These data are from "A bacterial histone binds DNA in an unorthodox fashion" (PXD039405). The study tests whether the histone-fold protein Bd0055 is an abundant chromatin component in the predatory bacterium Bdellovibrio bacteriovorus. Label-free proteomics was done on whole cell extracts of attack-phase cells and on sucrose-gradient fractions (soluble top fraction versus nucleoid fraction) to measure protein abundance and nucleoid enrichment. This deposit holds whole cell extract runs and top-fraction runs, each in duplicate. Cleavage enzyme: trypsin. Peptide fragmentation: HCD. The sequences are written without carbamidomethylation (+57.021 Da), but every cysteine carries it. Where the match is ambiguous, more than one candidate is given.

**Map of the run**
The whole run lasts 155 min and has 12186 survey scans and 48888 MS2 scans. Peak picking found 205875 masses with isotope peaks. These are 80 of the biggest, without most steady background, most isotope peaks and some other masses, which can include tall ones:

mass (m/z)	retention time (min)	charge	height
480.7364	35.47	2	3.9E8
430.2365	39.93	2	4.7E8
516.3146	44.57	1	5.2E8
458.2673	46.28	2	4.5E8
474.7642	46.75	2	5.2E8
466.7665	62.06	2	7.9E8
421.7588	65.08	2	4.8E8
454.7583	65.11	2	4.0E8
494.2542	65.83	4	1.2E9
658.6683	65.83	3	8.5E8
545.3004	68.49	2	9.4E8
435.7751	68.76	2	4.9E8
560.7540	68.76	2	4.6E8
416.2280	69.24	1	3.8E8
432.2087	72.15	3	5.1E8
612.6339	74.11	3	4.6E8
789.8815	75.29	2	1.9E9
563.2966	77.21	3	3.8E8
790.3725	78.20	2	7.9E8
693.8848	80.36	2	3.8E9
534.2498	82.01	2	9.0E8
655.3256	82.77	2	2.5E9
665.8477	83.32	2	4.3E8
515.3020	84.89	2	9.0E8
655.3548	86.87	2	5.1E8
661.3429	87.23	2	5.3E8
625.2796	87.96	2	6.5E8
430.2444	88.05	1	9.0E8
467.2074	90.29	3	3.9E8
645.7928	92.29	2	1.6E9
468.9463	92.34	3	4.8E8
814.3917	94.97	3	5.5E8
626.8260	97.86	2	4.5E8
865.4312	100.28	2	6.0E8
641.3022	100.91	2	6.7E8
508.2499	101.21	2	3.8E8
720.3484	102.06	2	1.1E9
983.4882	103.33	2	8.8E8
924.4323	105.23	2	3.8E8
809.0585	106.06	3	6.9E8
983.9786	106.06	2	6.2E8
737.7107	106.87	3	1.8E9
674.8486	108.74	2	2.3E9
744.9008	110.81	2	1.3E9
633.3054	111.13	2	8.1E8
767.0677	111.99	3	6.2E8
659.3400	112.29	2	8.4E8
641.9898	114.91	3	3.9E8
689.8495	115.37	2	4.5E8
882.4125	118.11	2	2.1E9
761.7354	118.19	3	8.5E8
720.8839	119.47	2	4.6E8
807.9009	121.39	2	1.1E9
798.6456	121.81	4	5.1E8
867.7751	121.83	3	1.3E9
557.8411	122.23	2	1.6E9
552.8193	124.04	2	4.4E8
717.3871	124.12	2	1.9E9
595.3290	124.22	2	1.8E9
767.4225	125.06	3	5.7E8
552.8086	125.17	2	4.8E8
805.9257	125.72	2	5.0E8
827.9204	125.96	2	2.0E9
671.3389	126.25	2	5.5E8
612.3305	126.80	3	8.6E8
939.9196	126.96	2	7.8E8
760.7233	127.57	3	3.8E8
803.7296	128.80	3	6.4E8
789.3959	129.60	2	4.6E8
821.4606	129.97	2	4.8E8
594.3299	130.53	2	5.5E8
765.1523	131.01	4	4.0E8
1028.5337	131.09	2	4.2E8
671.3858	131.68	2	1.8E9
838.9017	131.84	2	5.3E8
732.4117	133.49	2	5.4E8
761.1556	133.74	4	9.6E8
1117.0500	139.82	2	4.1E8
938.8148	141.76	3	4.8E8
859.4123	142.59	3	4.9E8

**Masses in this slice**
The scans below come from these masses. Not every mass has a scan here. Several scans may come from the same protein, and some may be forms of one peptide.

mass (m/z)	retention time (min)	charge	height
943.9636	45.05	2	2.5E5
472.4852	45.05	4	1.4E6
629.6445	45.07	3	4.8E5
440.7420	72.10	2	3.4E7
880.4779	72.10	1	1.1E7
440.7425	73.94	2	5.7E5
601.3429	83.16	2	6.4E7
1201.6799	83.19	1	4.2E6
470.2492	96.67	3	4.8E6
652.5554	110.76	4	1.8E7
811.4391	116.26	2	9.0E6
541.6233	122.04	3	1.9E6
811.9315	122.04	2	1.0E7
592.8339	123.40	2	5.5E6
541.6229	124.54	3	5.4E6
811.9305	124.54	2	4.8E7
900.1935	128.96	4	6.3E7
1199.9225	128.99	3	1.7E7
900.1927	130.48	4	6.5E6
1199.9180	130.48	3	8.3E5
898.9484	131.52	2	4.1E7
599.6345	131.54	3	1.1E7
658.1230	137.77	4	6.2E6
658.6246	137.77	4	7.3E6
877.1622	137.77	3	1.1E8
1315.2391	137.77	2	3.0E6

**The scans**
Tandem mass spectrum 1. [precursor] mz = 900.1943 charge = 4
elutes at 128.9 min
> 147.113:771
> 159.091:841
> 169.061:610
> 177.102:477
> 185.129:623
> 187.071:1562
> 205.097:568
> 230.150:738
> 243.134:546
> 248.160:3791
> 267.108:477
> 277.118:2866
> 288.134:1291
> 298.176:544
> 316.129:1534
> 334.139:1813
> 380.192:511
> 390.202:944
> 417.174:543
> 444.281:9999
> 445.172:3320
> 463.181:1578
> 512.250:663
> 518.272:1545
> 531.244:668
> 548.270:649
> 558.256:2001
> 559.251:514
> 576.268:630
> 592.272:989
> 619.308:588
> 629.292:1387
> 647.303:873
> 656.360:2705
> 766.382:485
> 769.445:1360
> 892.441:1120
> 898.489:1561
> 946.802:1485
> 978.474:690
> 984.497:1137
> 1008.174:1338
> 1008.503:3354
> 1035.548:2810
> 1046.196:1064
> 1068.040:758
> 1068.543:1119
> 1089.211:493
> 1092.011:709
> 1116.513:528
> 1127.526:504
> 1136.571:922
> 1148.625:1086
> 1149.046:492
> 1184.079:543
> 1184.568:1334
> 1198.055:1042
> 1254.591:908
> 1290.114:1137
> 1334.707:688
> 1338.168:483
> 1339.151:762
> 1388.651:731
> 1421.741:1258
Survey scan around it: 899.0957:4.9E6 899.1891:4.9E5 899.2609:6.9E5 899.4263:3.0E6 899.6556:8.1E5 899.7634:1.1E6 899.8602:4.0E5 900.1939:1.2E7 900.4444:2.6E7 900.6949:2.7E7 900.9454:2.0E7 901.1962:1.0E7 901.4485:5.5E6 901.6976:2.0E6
Peak annotations:
ion	m/z
y_1	147.113
y_2	248.160
y_4	444.281
y_6	656.360
y_7	769.445
y_8	898.489
y_9	1035.548
y_9++	518.272
y_10	1148.625
y_11	1334.707
y_12	1421.741
y_20++	1068.040
y_21++	1136.571
y_25++	1338.168
y_25+++	892.441
y_26+++	946.802
y_27+++	984.497
y_28+++	1008.174
b_2	187.071
b_3	334.139
b_4	463.181
b_5	576.268
b_6	647.303
y_2-H2O	230.150
b_2-H2O	169.061
b_3-H2O	316.129
b_4-H2O	445.172
b_5-H2O	558.256
b_6-H2O	629.292
a_5	548.270
a_6	619.308
internal GF-CO	177.102
internal LA	185.129
internal GF	205.097
internal EL	243.134
internal HE	267.108
internal FE	277.118
internal PVT	298.176
internal LHE	380.192
internal FEL	390.202
imm. W	159.091
y_28+++ 13C	1008.503
y_20++ 13C	1068.543
First choice: EGFELALYSTSQHGDGSLANVSWLHELPDPVTK 0.99
Source protein: Molybdopterin oxidoreductase, iron-sulfur binding subunit (hmoA, Q6MML9)

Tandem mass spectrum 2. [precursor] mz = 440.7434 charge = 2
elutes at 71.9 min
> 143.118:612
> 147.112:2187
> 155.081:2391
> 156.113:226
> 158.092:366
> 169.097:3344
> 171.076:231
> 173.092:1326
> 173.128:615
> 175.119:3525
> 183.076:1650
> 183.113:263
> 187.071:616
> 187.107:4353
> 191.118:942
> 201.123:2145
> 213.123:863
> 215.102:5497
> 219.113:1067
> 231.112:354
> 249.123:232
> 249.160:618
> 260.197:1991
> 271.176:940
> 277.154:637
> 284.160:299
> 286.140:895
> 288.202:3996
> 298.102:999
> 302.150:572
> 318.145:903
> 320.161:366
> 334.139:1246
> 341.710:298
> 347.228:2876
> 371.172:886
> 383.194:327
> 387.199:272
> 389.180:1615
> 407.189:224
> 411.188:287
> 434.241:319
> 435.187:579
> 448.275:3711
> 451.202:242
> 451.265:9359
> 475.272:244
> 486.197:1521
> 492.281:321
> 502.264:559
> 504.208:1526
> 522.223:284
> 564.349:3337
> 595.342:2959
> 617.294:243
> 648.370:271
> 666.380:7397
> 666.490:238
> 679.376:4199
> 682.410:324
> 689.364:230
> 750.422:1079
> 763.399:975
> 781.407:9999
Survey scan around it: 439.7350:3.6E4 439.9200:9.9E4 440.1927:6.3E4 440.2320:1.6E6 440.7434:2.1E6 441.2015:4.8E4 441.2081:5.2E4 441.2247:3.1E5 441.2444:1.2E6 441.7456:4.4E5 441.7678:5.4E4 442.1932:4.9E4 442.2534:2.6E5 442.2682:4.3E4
Peak annotations:
ion	m/z
y_1	147.112
y_2	260.197
y_3	347.228
y_4	448.275
y_5	595.342
y_6	666.380
y_7	781.407
b_2	215.102
b_3	286.140
y_6-H2O	648.370
y_7-H2O	763.399
a_2	187.107
internal SI-CO	173.128
internal SI-H2O	183.113
internal DA	187.071
internal AF-CO	191.118
internal SI	201.123
internal AF	219.113
internal FT-H2O	231.112
internal FT	249.123
internal AFT-H2O	302.150
internal AFT	320.161
internal DAF	334.139
internal AFTS	407.189
internal DAFT	435.187
First choice: VDAFTSIK 0.99
Source protein: Molybdopterin oxidoreductase, iron-sulfur binding subunit (hmoA, Q6MML9)

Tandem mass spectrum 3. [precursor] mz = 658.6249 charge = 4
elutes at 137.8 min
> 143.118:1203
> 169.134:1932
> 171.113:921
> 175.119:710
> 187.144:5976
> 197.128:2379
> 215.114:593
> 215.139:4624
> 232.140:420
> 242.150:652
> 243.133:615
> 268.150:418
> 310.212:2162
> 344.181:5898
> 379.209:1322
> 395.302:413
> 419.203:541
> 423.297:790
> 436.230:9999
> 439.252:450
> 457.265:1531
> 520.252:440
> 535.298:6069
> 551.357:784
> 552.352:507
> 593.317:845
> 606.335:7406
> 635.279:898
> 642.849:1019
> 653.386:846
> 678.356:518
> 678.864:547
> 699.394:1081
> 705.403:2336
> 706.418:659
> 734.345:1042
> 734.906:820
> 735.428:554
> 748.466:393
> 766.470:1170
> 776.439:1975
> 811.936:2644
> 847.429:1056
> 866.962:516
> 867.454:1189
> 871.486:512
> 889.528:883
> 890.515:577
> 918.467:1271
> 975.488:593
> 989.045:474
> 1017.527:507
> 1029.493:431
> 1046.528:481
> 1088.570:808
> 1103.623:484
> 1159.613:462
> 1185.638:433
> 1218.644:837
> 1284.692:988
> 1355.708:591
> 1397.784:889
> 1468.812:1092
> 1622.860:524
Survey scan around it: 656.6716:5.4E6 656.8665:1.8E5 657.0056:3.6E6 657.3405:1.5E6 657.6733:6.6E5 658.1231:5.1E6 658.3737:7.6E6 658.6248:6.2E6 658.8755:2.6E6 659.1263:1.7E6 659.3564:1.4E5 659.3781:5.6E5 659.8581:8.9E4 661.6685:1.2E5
Peak annotations:
ion	m/z
y_1	175.119
y_2	232.140
y_3	379.209
y_4	436.230
y_5	535.298
y_5++	268.150
y_6	606.335
y_7	705.403
y_8	776.439
y_9	889.528
y_11	1103.623
y_12	1218.644
y_13	1355.708
y_13++	678.356
y_16	1622.860
y_16++	811.936
y_19++	989.045
b_2	215.139
b_3	344.181
b_4	457.265
b_6	653.386
b_7	766.470
b_13++	706.418
y_2-NH3	215.114
y_4-NH3	419.203
y_17-H2O++	866.962
y_17-NH3++	867.454
b_2-H2O	197.128
b_4-H2O	439.252
b_7-H2O	748.466
a_2	187.144
internal GL-CO	143.118
internal GL	171.113
internal IQ	242.150
internal LE	243.133
internal LPV	310.212
internal LPVL	423.297
internal PGLHD	520.252
internal PVLIQ	551.357
internal PGLHDD	635.279
y_13++ 13C	678.864
First choice: TLELPVLIQPGLHDDVLAVAVGFGR at M+2 0.99
Source protein: Molybdopterin oxidoreductase, iron-sulfur binding subunit (hmoA, Q6MML9)

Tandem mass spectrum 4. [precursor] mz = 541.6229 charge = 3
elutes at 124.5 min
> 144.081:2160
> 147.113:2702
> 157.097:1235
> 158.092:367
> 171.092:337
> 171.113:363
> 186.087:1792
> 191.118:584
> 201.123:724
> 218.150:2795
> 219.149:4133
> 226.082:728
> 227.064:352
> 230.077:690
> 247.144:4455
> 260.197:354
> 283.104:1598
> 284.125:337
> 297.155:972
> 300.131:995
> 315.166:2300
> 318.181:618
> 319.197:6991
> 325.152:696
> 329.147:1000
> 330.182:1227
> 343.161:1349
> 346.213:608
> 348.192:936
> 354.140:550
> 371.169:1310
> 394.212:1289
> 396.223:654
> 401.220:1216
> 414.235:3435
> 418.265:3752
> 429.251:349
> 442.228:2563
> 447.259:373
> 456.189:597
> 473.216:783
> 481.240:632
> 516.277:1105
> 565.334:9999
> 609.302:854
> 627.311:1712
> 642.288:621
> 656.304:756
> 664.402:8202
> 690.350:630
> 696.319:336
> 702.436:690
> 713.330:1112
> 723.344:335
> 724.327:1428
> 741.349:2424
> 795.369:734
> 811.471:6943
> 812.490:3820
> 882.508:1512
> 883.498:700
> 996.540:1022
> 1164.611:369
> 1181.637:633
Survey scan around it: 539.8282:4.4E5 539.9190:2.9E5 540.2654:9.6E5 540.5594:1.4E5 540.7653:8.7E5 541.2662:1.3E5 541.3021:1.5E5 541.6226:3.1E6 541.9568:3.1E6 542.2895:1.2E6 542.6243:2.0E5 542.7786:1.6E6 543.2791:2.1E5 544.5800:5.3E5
Peak annotations:
ion	m/z
y_1	147.113
y_2	218.150
y_3	319.197
y_4	418.265
y_5	565.334
y_6	664.402
y_7	811.471
y_8	882.508
y_11	1181.637
b_2	157.097
b_4	329.147
b_5	442.228
b_7	627.311
b_8	741.349
y_2-NH3	201.123
y_11-NH3	1164.611
b_6-H2O	481.240
b_7-H2O	609.302
b_8-H2O	723.344
b_8-NH3	724.327
b_9-NH3	795.369
a_5	414.235
internal GQ-CO	158.092
internal GI	171.113
internal GQ	186.087
internal FV-CO	219.149
internal GN(+0.98)G	230.077
internal FV	247.144
internal GQN	300.131
internal AFV	318.181
internal FVT-H2O	330.182
internal GN(+0.98)GI	343.161
internal VFV	346.213
internal FVT	348.192
internal GQNA	371.169
internal FVF	394.212
internal VFVT	447.259
First choice: VGN(+0.98)GIGQNAFVFVTAK 0.98
Source protein: Molybdopterin oxidoreductase, iron-sulfur binding subunit (hmoA, Q6MML9)

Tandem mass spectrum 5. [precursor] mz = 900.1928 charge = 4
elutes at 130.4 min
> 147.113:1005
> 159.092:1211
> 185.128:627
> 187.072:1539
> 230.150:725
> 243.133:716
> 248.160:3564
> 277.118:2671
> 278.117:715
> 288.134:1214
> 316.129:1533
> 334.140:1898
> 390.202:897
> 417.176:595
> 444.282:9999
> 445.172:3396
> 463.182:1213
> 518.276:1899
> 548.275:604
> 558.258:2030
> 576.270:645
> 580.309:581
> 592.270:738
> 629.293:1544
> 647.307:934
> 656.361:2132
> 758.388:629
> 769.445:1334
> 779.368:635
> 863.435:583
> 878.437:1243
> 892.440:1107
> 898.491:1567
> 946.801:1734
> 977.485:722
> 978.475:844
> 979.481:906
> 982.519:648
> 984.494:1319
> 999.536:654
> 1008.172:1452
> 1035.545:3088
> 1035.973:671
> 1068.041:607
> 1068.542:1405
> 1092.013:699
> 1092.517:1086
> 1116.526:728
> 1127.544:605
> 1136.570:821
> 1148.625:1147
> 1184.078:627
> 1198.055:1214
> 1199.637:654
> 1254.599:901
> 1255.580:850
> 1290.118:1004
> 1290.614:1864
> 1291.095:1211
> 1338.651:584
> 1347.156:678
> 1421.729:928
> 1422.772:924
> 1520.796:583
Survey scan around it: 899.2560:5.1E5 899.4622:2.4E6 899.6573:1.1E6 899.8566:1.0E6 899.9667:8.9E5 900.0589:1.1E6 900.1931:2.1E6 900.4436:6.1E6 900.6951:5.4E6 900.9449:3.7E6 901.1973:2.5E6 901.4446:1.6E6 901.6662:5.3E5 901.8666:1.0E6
Same precursor as scan 1, but 2 min later. The peaks in common include scan 1's y_10, y_12, y_20++, y_21++, y_25+++, y_26+++, y_27+++ and y_28+++.
Peak annotations:
ion	m/z
y_1	147.113
y_2	248.160
y_4	444.282
y_6	656.361
y_7	769.445
y_8	898.491
y_9	1035.545
y_9++	518.276
y_10	1148.625
y_12	1421.729
y_13	1520.796
y_20++	1068.041
y_21++	1136.570
y_24+++	863.435
y_25+++	892.440
y_26+++	946.801
y_27+++	984.494
y_28+++	1008.172
b_2	187.072
b_3	334.140
b_4	463.182
b_5	576.270
b_6	647.307
y_2-H2O	230.150
b_3-H2O	316.129
b_4-H2O	445.172
b_5-H2O	558.258
b_6-H2O	629.293
a_5	548.275
internal LA	185.128
internal EL	243.133
internal FE	277.118
internal FEL	390.202
imm. W	159.092
y_20++ 13C	1068.542
First choice: EGFELALYSTSQHGDGSLANVSWLHELPDPVTK 0.99
Source protein: Molybdopterin oxidoreductase, iron-sulfur binding subunit (hmoA, Q6MML9)

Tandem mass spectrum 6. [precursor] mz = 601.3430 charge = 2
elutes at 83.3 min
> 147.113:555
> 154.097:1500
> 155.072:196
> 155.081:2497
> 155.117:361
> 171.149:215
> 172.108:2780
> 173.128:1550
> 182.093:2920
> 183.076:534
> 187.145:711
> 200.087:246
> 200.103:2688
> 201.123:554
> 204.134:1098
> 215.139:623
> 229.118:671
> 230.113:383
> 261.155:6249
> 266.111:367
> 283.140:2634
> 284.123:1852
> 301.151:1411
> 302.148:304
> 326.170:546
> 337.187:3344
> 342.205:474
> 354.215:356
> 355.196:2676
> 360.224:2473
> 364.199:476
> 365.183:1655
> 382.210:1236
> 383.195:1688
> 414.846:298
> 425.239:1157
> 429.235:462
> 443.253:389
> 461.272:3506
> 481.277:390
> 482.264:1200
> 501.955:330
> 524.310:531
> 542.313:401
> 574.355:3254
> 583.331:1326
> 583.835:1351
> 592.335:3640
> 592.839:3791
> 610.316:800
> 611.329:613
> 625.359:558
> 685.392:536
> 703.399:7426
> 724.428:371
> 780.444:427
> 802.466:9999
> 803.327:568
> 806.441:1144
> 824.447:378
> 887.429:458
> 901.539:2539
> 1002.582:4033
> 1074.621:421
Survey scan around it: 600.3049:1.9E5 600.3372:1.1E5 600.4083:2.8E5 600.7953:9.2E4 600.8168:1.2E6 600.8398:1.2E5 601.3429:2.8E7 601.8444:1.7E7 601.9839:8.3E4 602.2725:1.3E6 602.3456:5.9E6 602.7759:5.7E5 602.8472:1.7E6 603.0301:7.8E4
Peak annotations:
ion	m/z
y_1	147.113
y_2	204.134
y_3	261.155
y_4	360.224
y_5	461.272
y_6	574.355
y_7	703.399
y_8	802.466
y_9	901.539
y_10	1002.582
b_2	200.103
b_3	301.151
y_7-H2O	685.392
b_2-H2O	182.093
b_2-NH3	183.076
b_3-H2O	283.140
b_3-NH3	284.123
b_4-H2O	382.210
b_4-NH3	383.195
b_5-H2O	481.277
b_5-NH3	482.264
b_6-H2O	610.316
b_8-H2O	824.447
a_2	172.108
parent-H2O++	592.335
internal TV-CO	173.128
internal LT-CO	187.145
internal TV	201.123
internal LT	215.139
internal VE	229.118
internal VEL	342.205
internal TVVE	429.235
internal VELT	443.253
parent-H2O++ 13C	592.839
First choice: QATVVELTVGGK 0.99
Source protein: Molybdopterin oxidoreductase, iron-sulfur binding subunit (hmoA, Q6MML9)

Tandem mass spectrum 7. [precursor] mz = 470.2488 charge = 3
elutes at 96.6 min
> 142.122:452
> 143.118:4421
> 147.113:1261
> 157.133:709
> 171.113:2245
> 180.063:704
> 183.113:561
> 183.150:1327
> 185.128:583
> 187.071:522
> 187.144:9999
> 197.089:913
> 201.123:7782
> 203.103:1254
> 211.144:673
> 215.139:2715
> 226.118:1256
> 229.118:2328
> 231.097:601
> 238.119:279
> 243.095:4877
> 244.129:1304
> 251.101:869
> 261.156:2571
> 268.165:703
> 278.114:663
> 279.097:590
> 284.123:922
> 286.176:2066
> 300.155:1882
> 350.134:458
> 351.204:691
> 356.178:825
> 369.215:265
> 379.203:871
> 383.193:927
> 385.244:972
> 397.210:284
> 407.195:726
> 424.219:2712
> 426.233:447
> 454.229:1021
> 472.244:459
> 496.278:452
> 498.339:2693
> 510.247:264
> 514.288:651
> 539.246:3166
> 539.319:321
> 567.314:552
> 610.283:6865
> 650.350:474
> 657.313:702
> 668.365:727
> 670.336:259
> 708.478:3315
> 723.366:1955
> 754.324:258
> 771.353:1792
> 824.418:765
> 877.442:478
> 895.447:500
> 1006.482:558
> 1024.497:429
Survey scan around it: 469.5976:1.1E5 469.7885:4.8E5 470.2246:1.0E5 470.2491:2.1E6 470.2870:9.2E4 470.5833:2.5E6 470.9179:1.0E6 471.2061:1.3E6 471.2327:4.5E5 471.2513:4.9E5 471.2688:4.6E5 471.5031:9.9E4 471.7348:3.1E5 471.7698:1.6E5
Peak annotations:
ion	m/z
y_1	147.113
y_2	261.156
y_3	424.219
y_4	539.246
y_5	610.283
y_6	723.366
y_7	824.418
y_8	895.447
y_9	1024.497
b_2	215.139
b_3	286.176
b_4	385.244
b_5	514.288
y_2-NH3	244.129
y_3-NH3	407.195
y_8-H2O	877.442
y_9-H2O	1006.482
b_3-H2O	268.165
b_5-H2O	496.278
b_6-H2O	567.314
b_7-H2O	668.365
a_2	187.144
internal AV-CO	143.118
internal IA-CO	157.133
internal AV	171.113
internal IA	185.128
internal AD	187.071
internal VE-CO	201.123
internal VE	229.118
internal DY-CO	251.101
internal YN	278.114
internal DY	279.097
internal AVE	300.155
internal ADY	350.134
First choice: TIAVEATLADYNK 0.99
Source protein: Molybdopterin oxidoreductase, iron-sulfur binding subunit (hmoA, Q6MML9)

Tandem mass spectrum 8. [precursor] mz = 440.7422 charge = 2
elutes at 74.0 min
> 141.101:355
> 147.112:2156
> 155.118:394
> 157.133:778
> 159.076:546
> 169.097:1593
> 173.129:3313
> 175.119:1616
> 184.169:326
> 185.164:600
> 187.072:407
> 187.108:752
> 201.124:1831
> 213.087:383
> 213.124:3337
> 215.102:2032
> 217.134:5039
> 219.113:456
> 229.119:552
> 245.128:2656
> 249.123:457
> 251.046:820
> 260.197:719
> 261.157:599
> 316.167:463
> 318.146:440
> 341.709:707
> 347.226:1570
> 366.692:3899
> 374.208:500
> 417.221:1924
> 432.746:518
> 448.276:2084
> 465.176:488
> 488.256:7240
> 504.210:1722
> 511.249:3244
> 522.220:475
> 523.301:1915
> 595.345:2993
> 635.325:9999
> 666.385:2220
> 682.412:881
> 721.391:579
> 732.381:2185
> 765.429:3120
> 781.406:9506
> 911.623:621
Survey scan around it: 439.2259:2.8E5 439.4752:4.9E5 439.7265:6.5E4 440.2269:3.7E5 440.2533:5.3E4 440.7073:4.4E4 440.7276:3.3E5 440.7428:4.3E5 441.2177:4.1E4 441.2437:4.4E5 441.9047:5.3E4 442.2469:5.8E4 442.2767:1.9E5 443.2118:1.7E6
Same precursor as scan 2, but 2 min later. The peaks in common include that scan's b_2, y_1, y_2, y_3, y_4, y_5, y_6 and y_7.
Peak annotations:
ion	m/z
y_1	147.112
y_2	260.197
y_3	347.226
y_4	448.276
y_5	595.345
y_6	666.385
y_7	781.406
b_2	215.102
a_2	187.108
First choice: VDAFTSIK 0.99
Source protein: Molybdopterin oxidoreductase, iron-sulfur binding subunit (hmoA, Q6MML9)

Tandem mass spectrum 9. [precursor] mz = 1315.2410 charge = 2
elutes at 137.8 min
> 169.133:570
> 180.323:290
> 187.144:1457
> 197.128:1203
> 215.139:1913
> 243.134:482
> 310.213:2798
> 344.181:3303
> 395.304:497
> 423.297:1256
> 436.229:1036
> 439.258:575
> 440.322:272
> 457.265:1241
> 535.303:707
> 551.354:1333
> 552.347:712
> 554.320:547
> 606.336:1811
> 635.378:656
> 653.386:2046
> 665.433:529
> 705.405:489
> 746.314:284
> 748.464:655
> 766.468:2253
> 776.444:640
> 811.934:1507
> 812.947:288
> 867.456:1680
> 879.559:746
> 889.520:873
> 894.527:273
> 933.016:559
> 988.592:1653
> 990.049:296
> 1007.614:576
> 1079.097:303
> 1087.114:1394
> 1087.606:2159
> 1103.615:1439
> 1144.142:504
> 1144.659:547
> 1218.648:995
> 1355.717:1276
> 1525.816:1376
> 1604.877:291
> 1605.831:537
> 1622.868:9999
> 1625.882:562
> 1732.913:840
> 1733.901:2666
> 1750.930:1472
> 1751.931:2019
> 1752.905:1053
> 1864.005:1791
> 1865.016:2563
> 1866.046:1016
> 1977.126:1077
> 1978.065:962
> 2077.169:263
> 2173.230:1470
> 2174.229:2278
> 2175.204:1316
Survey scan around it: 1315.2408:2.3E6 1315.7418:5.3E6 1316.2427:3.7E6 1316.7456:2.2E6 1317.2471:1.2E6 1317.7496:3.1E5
Peak annotations:
ion	m/z
y_4	436.229
y_5	535.303
y_6	606.336
y_7	705.405
y_8	776.444
y_9	889.520
y_10	988.592
y_11	1103.615
y_12	1218.648
y_13	1355.717
y_15	1525.816
y_16	1622.868
y_16++	811.934
y_17	1750.930
y_18	1864.005
y_19	1977.126
y_21	2173.230
y_21++	1087.114
b_2	215.139
b_3	344.181
b_4	457.265
b_5	554.320
b_6	653.386
b_7	766.468
b_8	879.559
b_9	1007.614
y_16-H2O	1604.877
y_16-NH3	1605.831
y_17-H2O	1732.913
y_17-NH3	1733.901
y_17-NH3++	867.456
b_2-H2O	197.128
b_4-H2O	439.258
b_6-H2O	635.378
b_7-H2O	748.464
b_11-NH3	1144.659
b_15-NH3++	812.947
b_20-H2O	2077.169
a_2	187.144
internal LE	243.134
internal LPV	310.213
internal LPVL	423.297
internal PVLIQ	551.354
y_21++ 13C	1087.606
y_17 13C	1751.931
y_18 13C	1865.016
y_21 13C	2174.229
First choice: TLELPVLIQPGLHDDVLAVAVGFGR 0.99
Source protein: Molybdopterin oxidoreductase, iron-sulfur binding subunit (hmoA, Q6MML9)

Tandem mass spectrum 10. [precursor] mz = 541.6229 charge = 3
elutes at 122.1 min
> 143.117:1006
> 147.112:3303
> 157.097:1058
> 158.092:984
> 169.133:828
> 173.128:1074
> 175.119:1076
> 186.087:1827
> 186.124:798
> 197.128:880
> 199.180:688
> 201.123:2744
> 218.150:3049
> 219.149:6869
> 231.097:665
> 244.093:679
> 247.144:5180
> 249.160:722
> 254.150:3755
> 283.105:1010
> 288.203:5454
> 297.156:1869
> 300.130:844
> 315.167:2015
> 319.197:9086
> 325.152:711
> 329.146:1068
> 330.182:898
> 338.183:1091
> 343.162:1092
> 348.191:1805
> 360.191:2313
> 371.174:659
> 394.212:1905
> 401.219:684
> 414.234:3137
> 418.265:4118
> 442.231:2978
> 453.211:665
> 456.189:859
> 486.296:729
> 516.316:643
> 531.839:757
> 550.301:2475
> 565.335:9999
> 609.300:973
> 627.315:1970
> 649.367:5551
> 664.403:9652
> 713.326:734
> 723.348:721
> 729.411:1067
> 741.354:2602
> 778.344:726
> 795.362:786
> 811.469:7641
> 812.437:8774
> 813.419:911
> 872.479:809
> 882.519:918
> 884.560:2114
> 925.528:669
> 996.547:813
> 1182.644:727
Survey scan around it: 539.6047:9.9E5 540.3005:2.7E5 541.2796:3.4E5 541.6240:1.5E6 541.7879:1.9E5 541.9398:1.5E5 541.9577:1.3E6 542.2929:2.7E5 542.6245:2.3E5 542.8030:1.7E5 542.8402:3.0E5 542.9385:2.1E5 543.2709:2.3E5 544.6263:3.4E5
Same precursor as scan 4, but 2 min earlier. Shared peaks include that scan's y_1, y_2, y_3, y_4, y_5, y_6, y_7 and y_8.
Peak annotations:
ion	m/z
y_1	147.112
y_2	218.150
y_3	319.197
y_4	418.265
y_5	565.335
y_6	664.403
y_7	811.469
y_8	882.519
y_9	996.547
b_2	157.097
b_4	329.146
b_5	442.231
b_7	627.315
b_8	741.354
y_2-NH3	201.123
b_7-H2O	609.300
b_8-H2O	723.348
b_9-NH3	795.362
a_5	414.234
internal GQ-CO	158.092
internal GQ	186.087
internal FV-CO	219.149
internal FV	247.144
internal GQN	300.130
internal FVT-H2O	330.182
internal GN(+0.98)GI	343.162
internal FVT	348.191
internal FVF	394.212
First choice: VGN(+0.98)GIGQNAFVFVTAK 0.95
Source protein: Molybdopterin oxidoreductase, iron-sulfur binding subunit (hmoA, Q6MML9)

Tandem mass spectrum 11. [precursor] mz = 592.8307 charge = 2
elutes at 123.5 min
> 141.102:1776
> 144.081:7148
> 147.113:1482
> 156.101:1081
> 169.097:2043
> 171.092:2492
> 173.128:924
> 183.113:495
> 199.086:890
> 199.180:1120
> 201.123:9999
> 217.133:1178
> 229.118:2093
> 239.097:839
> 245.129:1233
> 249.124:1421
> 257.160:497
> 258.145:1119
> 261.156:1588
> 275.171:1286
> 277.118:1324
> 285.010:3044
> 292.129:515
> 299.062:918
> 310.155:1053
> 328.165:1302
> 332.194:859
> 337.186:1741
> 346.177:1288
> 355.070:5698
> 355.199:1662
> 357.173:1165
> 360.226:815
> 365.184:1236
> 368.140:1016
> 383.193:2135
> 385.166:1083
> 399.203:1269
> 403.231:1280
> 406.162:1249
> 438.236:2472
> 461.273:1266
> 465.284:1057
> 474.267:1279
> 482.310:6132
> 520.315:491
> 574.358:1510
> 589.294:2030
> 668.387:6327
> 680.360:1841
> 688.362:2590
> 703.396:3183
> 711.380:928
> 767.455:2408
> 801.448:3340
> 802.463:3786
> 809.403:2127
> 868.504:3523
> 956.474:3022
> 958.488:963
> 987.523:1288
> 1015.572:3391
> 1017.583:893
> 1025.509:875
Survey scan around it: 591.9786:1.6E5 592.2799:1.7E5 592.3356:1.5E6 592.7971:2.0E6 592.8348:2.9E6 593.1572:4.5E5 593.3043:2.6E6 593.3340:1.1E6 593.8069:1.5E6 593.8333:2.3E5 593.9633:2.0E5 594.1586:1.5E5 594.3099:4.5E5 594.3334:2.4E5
Compared with scan 6, the neutral mass is about 17.02 Da lighter. The peaks in common include scan 6's y_1, y_3, y_4, y_5, y_6, y_7 and y_8.
Peak annotations:
ion	m/z
y_1	147.113
y_3	261.156
y_4	360.226
y_5	461.273
y_6	574.358
y_7	703.396
y_8	802.463
b_4	383.193
b_4-H2O	365.184
a_4	355.199
First choice: (-17.03)-QATVVELTVGGK 0.90
Source protein: Molybdopterin oxidoreductase, iron-sulfur binding subunit (hmoA, Q6MML9)
Probably mixed in: DIFEEIYQK/2 at m/z 592.80, with b_2 229.118, y_2 275.171, y_3 438.236, y_5 680.360, y_6 809.403, y_7 956.474

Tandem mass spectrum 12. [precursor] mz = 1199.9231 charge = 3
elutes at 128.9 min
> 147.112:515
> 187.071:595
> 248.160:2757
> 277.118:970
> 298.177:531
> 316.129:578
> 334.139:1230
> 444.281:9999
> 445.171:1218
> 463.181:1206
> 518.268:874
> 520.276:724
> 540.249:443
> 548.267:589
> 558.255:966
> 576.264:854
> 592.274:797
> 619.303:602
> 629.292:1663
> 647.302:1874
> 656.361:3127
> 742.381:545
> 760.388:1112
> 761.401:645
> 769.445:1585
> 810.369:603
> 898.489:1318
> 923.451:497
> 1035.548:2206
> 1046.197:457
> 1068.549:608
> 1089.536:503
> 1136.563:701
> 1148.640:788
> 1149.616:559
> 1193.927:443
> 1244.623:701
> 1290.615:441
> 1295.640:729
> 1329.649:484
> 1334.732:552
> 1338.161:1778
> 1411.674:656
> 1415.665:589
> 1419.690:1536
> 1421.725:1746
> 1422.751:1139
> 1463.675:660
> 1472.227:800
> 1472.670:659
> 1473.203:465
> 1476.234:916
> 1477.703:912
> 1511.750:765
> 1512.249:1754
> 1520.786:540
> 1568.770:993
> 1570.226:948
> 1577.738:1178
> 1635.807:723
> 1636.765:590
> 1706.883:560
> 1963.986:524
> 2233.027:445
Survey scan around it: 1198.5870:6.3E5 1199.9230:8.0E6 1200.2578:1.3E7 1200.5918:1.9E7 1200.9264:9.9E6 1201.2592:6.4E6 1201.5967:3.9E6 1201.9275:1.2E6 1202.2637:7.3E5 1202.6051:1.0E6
Same neutral mass as scan 1, in a different charge state and at about the same time. The peaks in common include scan 1's y_6, y_7, y_8, y_9, y_10, y_12, y_21++ and y_25++.
Peak annotations:
ion	m/z
y_1	147.112
y_2	248.160
y_4	444.281
y_6	656.361
y_7	769.445
y_8	898.489
y_9	1035.548
y_10	1148.640
y_12	1421.725
y_21++	1136.563
y_25++	1338.161
y_26++	1419.690
y_27++	1476.234
y_28++	1511.750
b_2	187.071
b_3	334.139
b_4	463.181
b_5	576.264
b_6	647.302
b_7	760.388
b_8	923.451
b_13	1463.675
b_29++	1577.738
y_25-NH3++	1329.649
b_3-H2O	316.129
b_4-H2O	445.171
b_5-H2O	558.255
b_6-H2O	629.292
b_7-H2O	742.381
a_5	548.267
a_6	619.303
parent-H2O+++	1193.927
internal FE	277.118
internal PVT	298.177
y_28++ 13C	1512.249
First choice: EGFELALYSTSQHGDGSLANVSWLHELPDPVTK 0.99
Source protein: Molybdopterin oxidoreductase, iron-sulfur binding subunit (hmoA, Q6MML9)

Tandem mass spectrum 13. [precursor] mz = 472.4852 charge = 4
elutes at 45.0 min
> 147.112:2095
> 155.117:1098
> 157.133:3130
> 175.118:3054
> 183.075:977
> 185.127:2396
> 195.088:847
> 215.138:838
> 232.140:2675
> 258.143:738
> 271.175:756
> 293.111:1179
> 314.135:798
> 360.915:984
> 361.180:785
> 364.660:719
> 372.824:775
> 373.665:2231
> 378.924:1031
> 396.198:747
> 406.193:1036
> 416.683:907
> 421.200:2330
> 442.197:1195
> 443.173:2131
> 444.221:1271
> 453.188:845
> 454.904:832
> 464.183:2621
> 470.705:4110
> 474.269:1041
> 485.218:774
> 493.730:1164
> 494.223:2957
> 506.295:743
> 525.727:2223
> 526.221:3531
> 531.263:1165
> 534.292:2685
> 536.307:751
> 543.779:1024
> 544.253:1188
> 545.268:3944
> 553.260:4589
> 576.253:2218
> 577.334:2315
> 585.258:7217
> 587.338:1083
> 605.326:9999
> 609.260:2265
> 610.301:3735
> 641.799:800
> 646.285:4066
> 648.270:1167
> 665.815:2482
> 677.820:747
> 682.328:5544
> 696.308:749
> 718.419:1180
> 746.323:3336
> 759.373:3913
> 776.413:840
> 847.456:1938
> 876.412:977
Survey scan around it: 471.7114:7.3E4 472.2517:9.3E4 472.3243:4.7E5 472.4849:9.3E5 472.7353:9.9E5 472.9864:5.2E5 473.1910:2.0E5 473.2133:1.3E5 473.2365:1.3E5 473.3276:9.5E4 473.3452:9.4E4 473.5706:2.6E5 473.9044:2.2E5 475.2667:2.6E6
Peak annotations:
ion	m/z
y_1	175.118
y_2	232.140
y_3	361.180
y_5	609.260
y_6	746.323
y_6++	373.665
y_7++	442.197
y_8++	470.705
y_8+++	314.135
y_10++	585.258
y_11++	641.799
b_4	534.292
b_5	605.326
b_6	718.419
b_8++	474.269
y_4-CH4SO	444.221
y_5-CH4SO	545.268
y_6-CH4SO	682.328
y_6-H2O++	364.660
y_9-H2O++	525.727
y_9-NH3++	526.221
y_10-CH4SO++	553.260
y_10-H2O++	576.253
a_4	506.295
a_5	577.334
internal LA-CO	157.133
internal LA	185.127
internal GH	195.088
internal IT	215.138
internal YE	293.111
internal YEL	406.193
First choice: KYELAITQGHHTM(+15.99)EGR 0.99
Source protein: Molybdopterin oxidoreductase, iron-sulfur binding subunit (hmoA, Q6MML9)

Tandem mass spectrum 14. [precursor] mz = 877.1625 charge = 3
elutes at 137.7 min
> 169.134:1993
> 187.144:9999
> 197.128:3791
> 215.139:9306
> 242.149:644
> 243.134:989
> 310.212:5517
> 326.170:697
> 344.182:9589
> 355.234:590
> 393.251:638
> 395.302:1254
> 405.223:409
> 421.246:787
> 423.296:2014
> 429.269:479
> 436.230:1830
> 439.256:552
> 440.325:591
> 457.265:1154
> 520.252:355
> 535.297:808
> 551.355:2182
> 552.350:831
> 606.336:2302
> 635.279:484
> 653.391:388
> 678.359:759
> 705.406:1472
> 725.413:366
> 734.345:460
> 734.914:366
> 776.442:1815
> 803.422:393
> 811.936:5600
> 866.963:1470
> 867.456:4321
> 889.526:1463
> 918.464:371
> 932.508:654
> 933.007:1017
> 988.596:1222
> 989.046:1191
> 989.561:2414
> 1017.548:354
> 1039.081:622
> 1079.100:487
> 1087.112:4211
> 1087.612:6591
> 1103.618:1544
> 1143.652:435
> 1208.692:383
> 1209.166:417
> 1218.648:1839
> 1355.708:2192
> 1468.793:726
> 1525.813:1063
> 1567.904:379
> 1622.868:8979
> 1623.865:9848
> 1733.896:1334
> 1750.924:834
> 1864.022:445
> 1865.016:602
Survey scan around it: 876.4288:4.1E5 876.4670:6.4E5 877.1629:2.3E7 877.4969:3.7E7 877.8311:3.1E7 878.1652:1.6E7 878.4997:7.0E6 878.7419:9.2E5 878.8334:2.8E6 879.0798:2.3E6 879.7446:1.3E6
Same neutral mass as scan 9, in a different charge state and at about the same time. The peaks in common include scan 9's y_12, y_13, y_15, y_16, y_16++, y_17, y_18 and y_21++.
Peak annotations:
ion	m/z
y_4	436.230
y_5	535.297
y_6	606.336
y_7	705.406
y_8	776.442
y_9	889.526
y_10	988.596
y_11	1103.618
y_12	1218.648
y_13	1355.708
y_13++	678.359
y_14	1468.793
y_15	1525.813
y_16	1622.868
y_16++	811.936
y_17	1750.924
y_18	1864.022
y_18++	932.508
y_19++	989.046
y_21++	1087.112
y_22++	1143.652
b_2	215.139
b_3	344.182
b_4	457.265
b_6	653.391
y_16-NH3++	803.422
y_17-NH3	1733.896
y_17-H2O++	866.963
y_17-NH3++	867.456
b_2-H2O	197.128
b_3-H2O	326.170
b_4-H2O	439.256
b_15-H2O	1623.865
b_20-H2O++	1039.081
a_2	187.144
a_4	429.269
internal IQ	242.149
internal LE	243.134
internal LPV	310.212
internal LIQ	355.234
internal PGLH	405.223
internal LPVL	423.296
internal PGLHD	520.252
internal PVLIQ	551.355
internal PGLHDD	635.279
y_18++ 13C	933.007
y_21++ 13C	1087.612
y_18 13C	1865.016
First choice: TLELPVLIQPGLHDDVLAVAVGFGR 0.99
Source protein: Molybdopterin oxidoreductase, iron-sulfur binding subunit (hmoA, Q6MML9)

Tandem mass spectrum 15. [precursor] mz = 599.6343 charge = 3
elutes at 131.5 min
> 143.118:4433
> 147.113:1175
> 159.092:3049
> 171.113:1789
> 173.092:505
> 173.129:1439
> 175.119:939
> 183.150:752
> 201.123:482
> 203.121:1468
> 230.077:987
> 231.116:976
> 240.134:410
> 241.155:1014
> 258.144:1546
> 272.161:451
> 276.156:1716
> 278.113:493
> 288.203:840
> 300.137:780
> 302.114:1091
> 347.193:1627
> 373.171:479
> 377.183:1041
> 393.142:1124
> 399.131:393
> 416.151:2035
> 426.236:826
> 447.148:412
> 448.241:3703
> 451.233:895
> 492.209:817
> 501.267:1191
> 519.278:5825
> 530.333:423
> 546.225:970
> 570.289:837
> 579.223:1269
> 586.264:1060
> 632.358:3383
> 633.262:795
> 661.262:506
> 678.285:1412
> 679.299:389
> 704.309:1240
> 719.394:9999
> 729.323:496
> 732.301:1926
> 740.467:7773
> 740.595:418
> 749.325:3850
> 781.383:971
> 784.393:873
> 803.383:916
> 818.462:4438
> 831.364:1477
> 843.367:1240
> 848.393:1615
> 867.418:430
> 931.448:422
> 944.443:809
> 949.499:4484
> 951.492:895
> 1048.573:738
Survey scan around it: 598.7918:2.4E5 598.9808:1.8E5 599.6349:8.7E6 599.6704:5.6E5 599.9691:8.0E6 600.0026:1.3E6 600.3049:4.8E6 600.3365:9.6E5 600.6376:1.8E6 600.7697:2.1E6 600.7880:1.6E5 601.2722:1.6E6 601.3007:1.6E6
Peak annotations:
ion	m/z
y_1	147.113
y_2	276.156
y_3	347.193
y_4	448.241
y_5	519.278
y_6	632.358
y_7	719.394
y_8	818.462
y_9	949.499
y_10	1048.573
b_2	171.113
b_5	586.264
b_6	749.325
b_7	848.393
y_2-H2O	258.144
y_5-H2O	501.267
b_6-NH3	732.301
b_7-NH3	831.364
a_2	143.118
internal AT	173.092
internal SL-CO	173.129
internal SL	201.123
internal VM-CO	203.121
internal DN	230.077
internal VM	231.116
internal SLA	272.161
internal NY	278.113
internal WD	302.114
internal ATAE	373.171
internal NYV	377.183
internal DNY	393.142
internal DNYV	492.209
internal WDNY	579.223
imm. W	159.092
First choice: AVWDNYVMVSLATAEK 0.99
Source protein: Molybdopterin oxidoreductase, iron-sulfur binding subunit (hmoA, Q6MML9)

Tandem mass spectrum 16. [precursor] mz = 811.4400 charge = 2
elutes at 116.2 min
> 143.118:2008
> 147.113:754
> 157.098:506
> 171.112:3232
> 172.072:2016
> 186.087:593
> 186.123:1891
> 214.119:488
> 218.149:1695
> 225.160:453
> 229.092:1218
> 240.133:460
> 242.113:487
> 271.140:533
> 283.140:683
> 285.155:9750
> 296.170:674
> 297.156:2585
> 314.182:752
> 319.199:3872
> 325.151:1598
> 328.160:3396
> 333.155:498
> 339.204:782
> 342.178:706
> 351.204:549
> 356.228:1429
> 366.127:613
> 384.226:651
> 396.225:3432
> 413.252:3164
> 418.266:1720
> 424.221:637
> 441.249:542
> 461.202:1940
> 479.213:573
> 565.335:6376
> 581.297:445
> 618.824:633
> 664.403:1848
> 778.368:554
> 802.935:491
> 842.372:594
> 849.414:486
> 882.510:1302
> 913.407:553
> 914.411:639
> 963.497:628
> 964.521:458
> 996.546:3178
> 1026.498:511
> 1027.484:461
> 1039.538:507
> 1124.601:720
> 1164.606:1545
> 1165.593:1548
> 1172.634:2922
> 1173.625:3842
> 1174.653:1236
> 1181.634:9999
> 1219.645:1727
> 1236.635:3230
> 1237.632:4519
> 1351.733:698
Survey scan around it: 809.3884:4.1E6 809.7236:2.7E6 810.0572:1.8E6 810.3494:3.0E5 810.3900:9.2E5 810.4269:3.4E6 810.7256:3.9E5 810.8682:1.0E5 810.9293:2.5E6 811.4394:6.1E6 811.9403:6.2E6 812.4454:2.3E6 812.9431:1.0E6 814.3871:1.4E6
Compared with scan 4, this peptide measures about 0.98 Da lighter. Shared peaks include scan 4's y_1, y_2, y_3, y_4, y_5, y_6, y_8 and y_11. Moved by the same mass: that scan's b_4 to 328.160, b_5 to 441.249.
Peak annotations:
ion	m/z
y_1	147.113
y_2	218.149
y_3	319.199
y_4	418.266
y_5	565.335
y_6	664.403
y_8	882.510
y_9	996.546
y_10	1124.601
y_11	1181.634
y_13	1351.733
b_2	157.098
b_3	271.140
b_4	328.160
b_5	441.249
y_11-NH3	1164.606
b_5-NH3	424.221
b_11-H2O	1039.538
a_5	413.252
parent-NH3++	802.935
internal GNG	229.092
internal NGI	285.155
internal NAF	333.155
internal GNGI	342.178
First choice: VGNGIGQNAFVFVTAK 0.99
Source protein: Molybdopterin oxidoreductase, iron-sulfur binding subunit (hmoA, Q6MML9)

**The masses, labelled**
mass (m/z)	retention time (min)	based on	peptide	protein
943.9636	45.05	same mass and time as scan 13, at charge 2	KYELAITQGHHTM(+15.99)EGR	hmoA
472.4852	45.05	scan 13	KYELAITQGHHTM(+15.99)EGR	hmoA
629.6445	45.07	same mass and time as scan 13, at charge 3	KYELAITQGHHTM(+15.99)EGR	hmoA
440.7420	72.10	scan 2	VDAFTSIK	hmoA
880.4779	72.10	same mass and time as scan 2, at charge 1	VDAFTSIK	hmoA
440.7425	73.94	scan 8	VDAFTSIK	hmoA
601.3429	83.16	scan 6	QATVVELTVGGK	hmoA
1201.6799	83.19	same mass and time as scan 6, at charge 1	QATVVELTVGGK	hmoA
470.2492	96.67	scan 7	TIAVEATLADYNK	hmoA
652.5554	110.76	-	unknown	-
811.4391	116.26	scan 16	VGNGIGQNAFVFVTAK	hmoA
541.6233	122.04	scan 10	VGN(+0.98)GIGQNAFVFVTAK	hmoA
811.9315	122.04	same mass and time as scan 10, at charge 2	VGN(+0.98)GIGQNAFVFVTAK	hmoA
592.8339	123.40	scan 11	(-17.03)-QATVVELTVGGK	hmoA
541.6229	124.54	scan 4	VGN(+0.98)GIGQNAFVFVTAK	hmoA
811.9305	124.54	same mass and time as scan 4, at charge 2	VGN(+0.98)GIGQNAFVFVTAK	hmoA
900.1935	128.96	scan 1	EGFELALYSTSQHGDGSLANVSWLHELPDPVTK	hmoA
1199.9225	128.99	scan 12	EGFELALYSTSQHGDGSLANVSWLHELPDPVTK	hmoA
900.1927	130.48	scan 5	EGFELALYSTSQHGDGSLANVSWLHELPDPVTK	hmoA
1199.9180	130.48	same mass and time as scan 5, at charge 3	EGFELALYSTSQHGDGSLANVSWLHELPDPVTK	hmoA
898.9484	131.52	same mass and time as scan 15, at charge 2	AVWDNYVMVSLATAEK	hmoA
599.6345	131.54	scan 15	AVWDNYVMVSLATAEK	hmoA
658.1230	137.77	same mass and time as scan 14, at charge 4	TLELPVLIQPGLHDDVLAVAVGFGR	hmoA
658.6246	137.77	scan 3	TLELPVLIQPGLHDDVLAVAVGFGR at M+2	hmoA
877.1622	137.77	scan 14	TLELPVLIQPGLHDDVLAVAVGFGR	hmoA
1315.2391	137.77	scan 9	TLELPVLIQPGLHDDVLAVAVGFGR	hmoA

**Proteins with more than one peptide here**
- Scans 1, 2, 3, 4, 5, 6, 7, 8, 9, 10, 11, 12, 13, 14, 15 and 16: 8 peptides of Molybdopterin oxidoreductase, iron-sulfur binding subunit (hmoA, Q6MML9). These scans cover residues 590-597, 603-651, 656-692, 698-713 and 732-760 of its 1033 residues.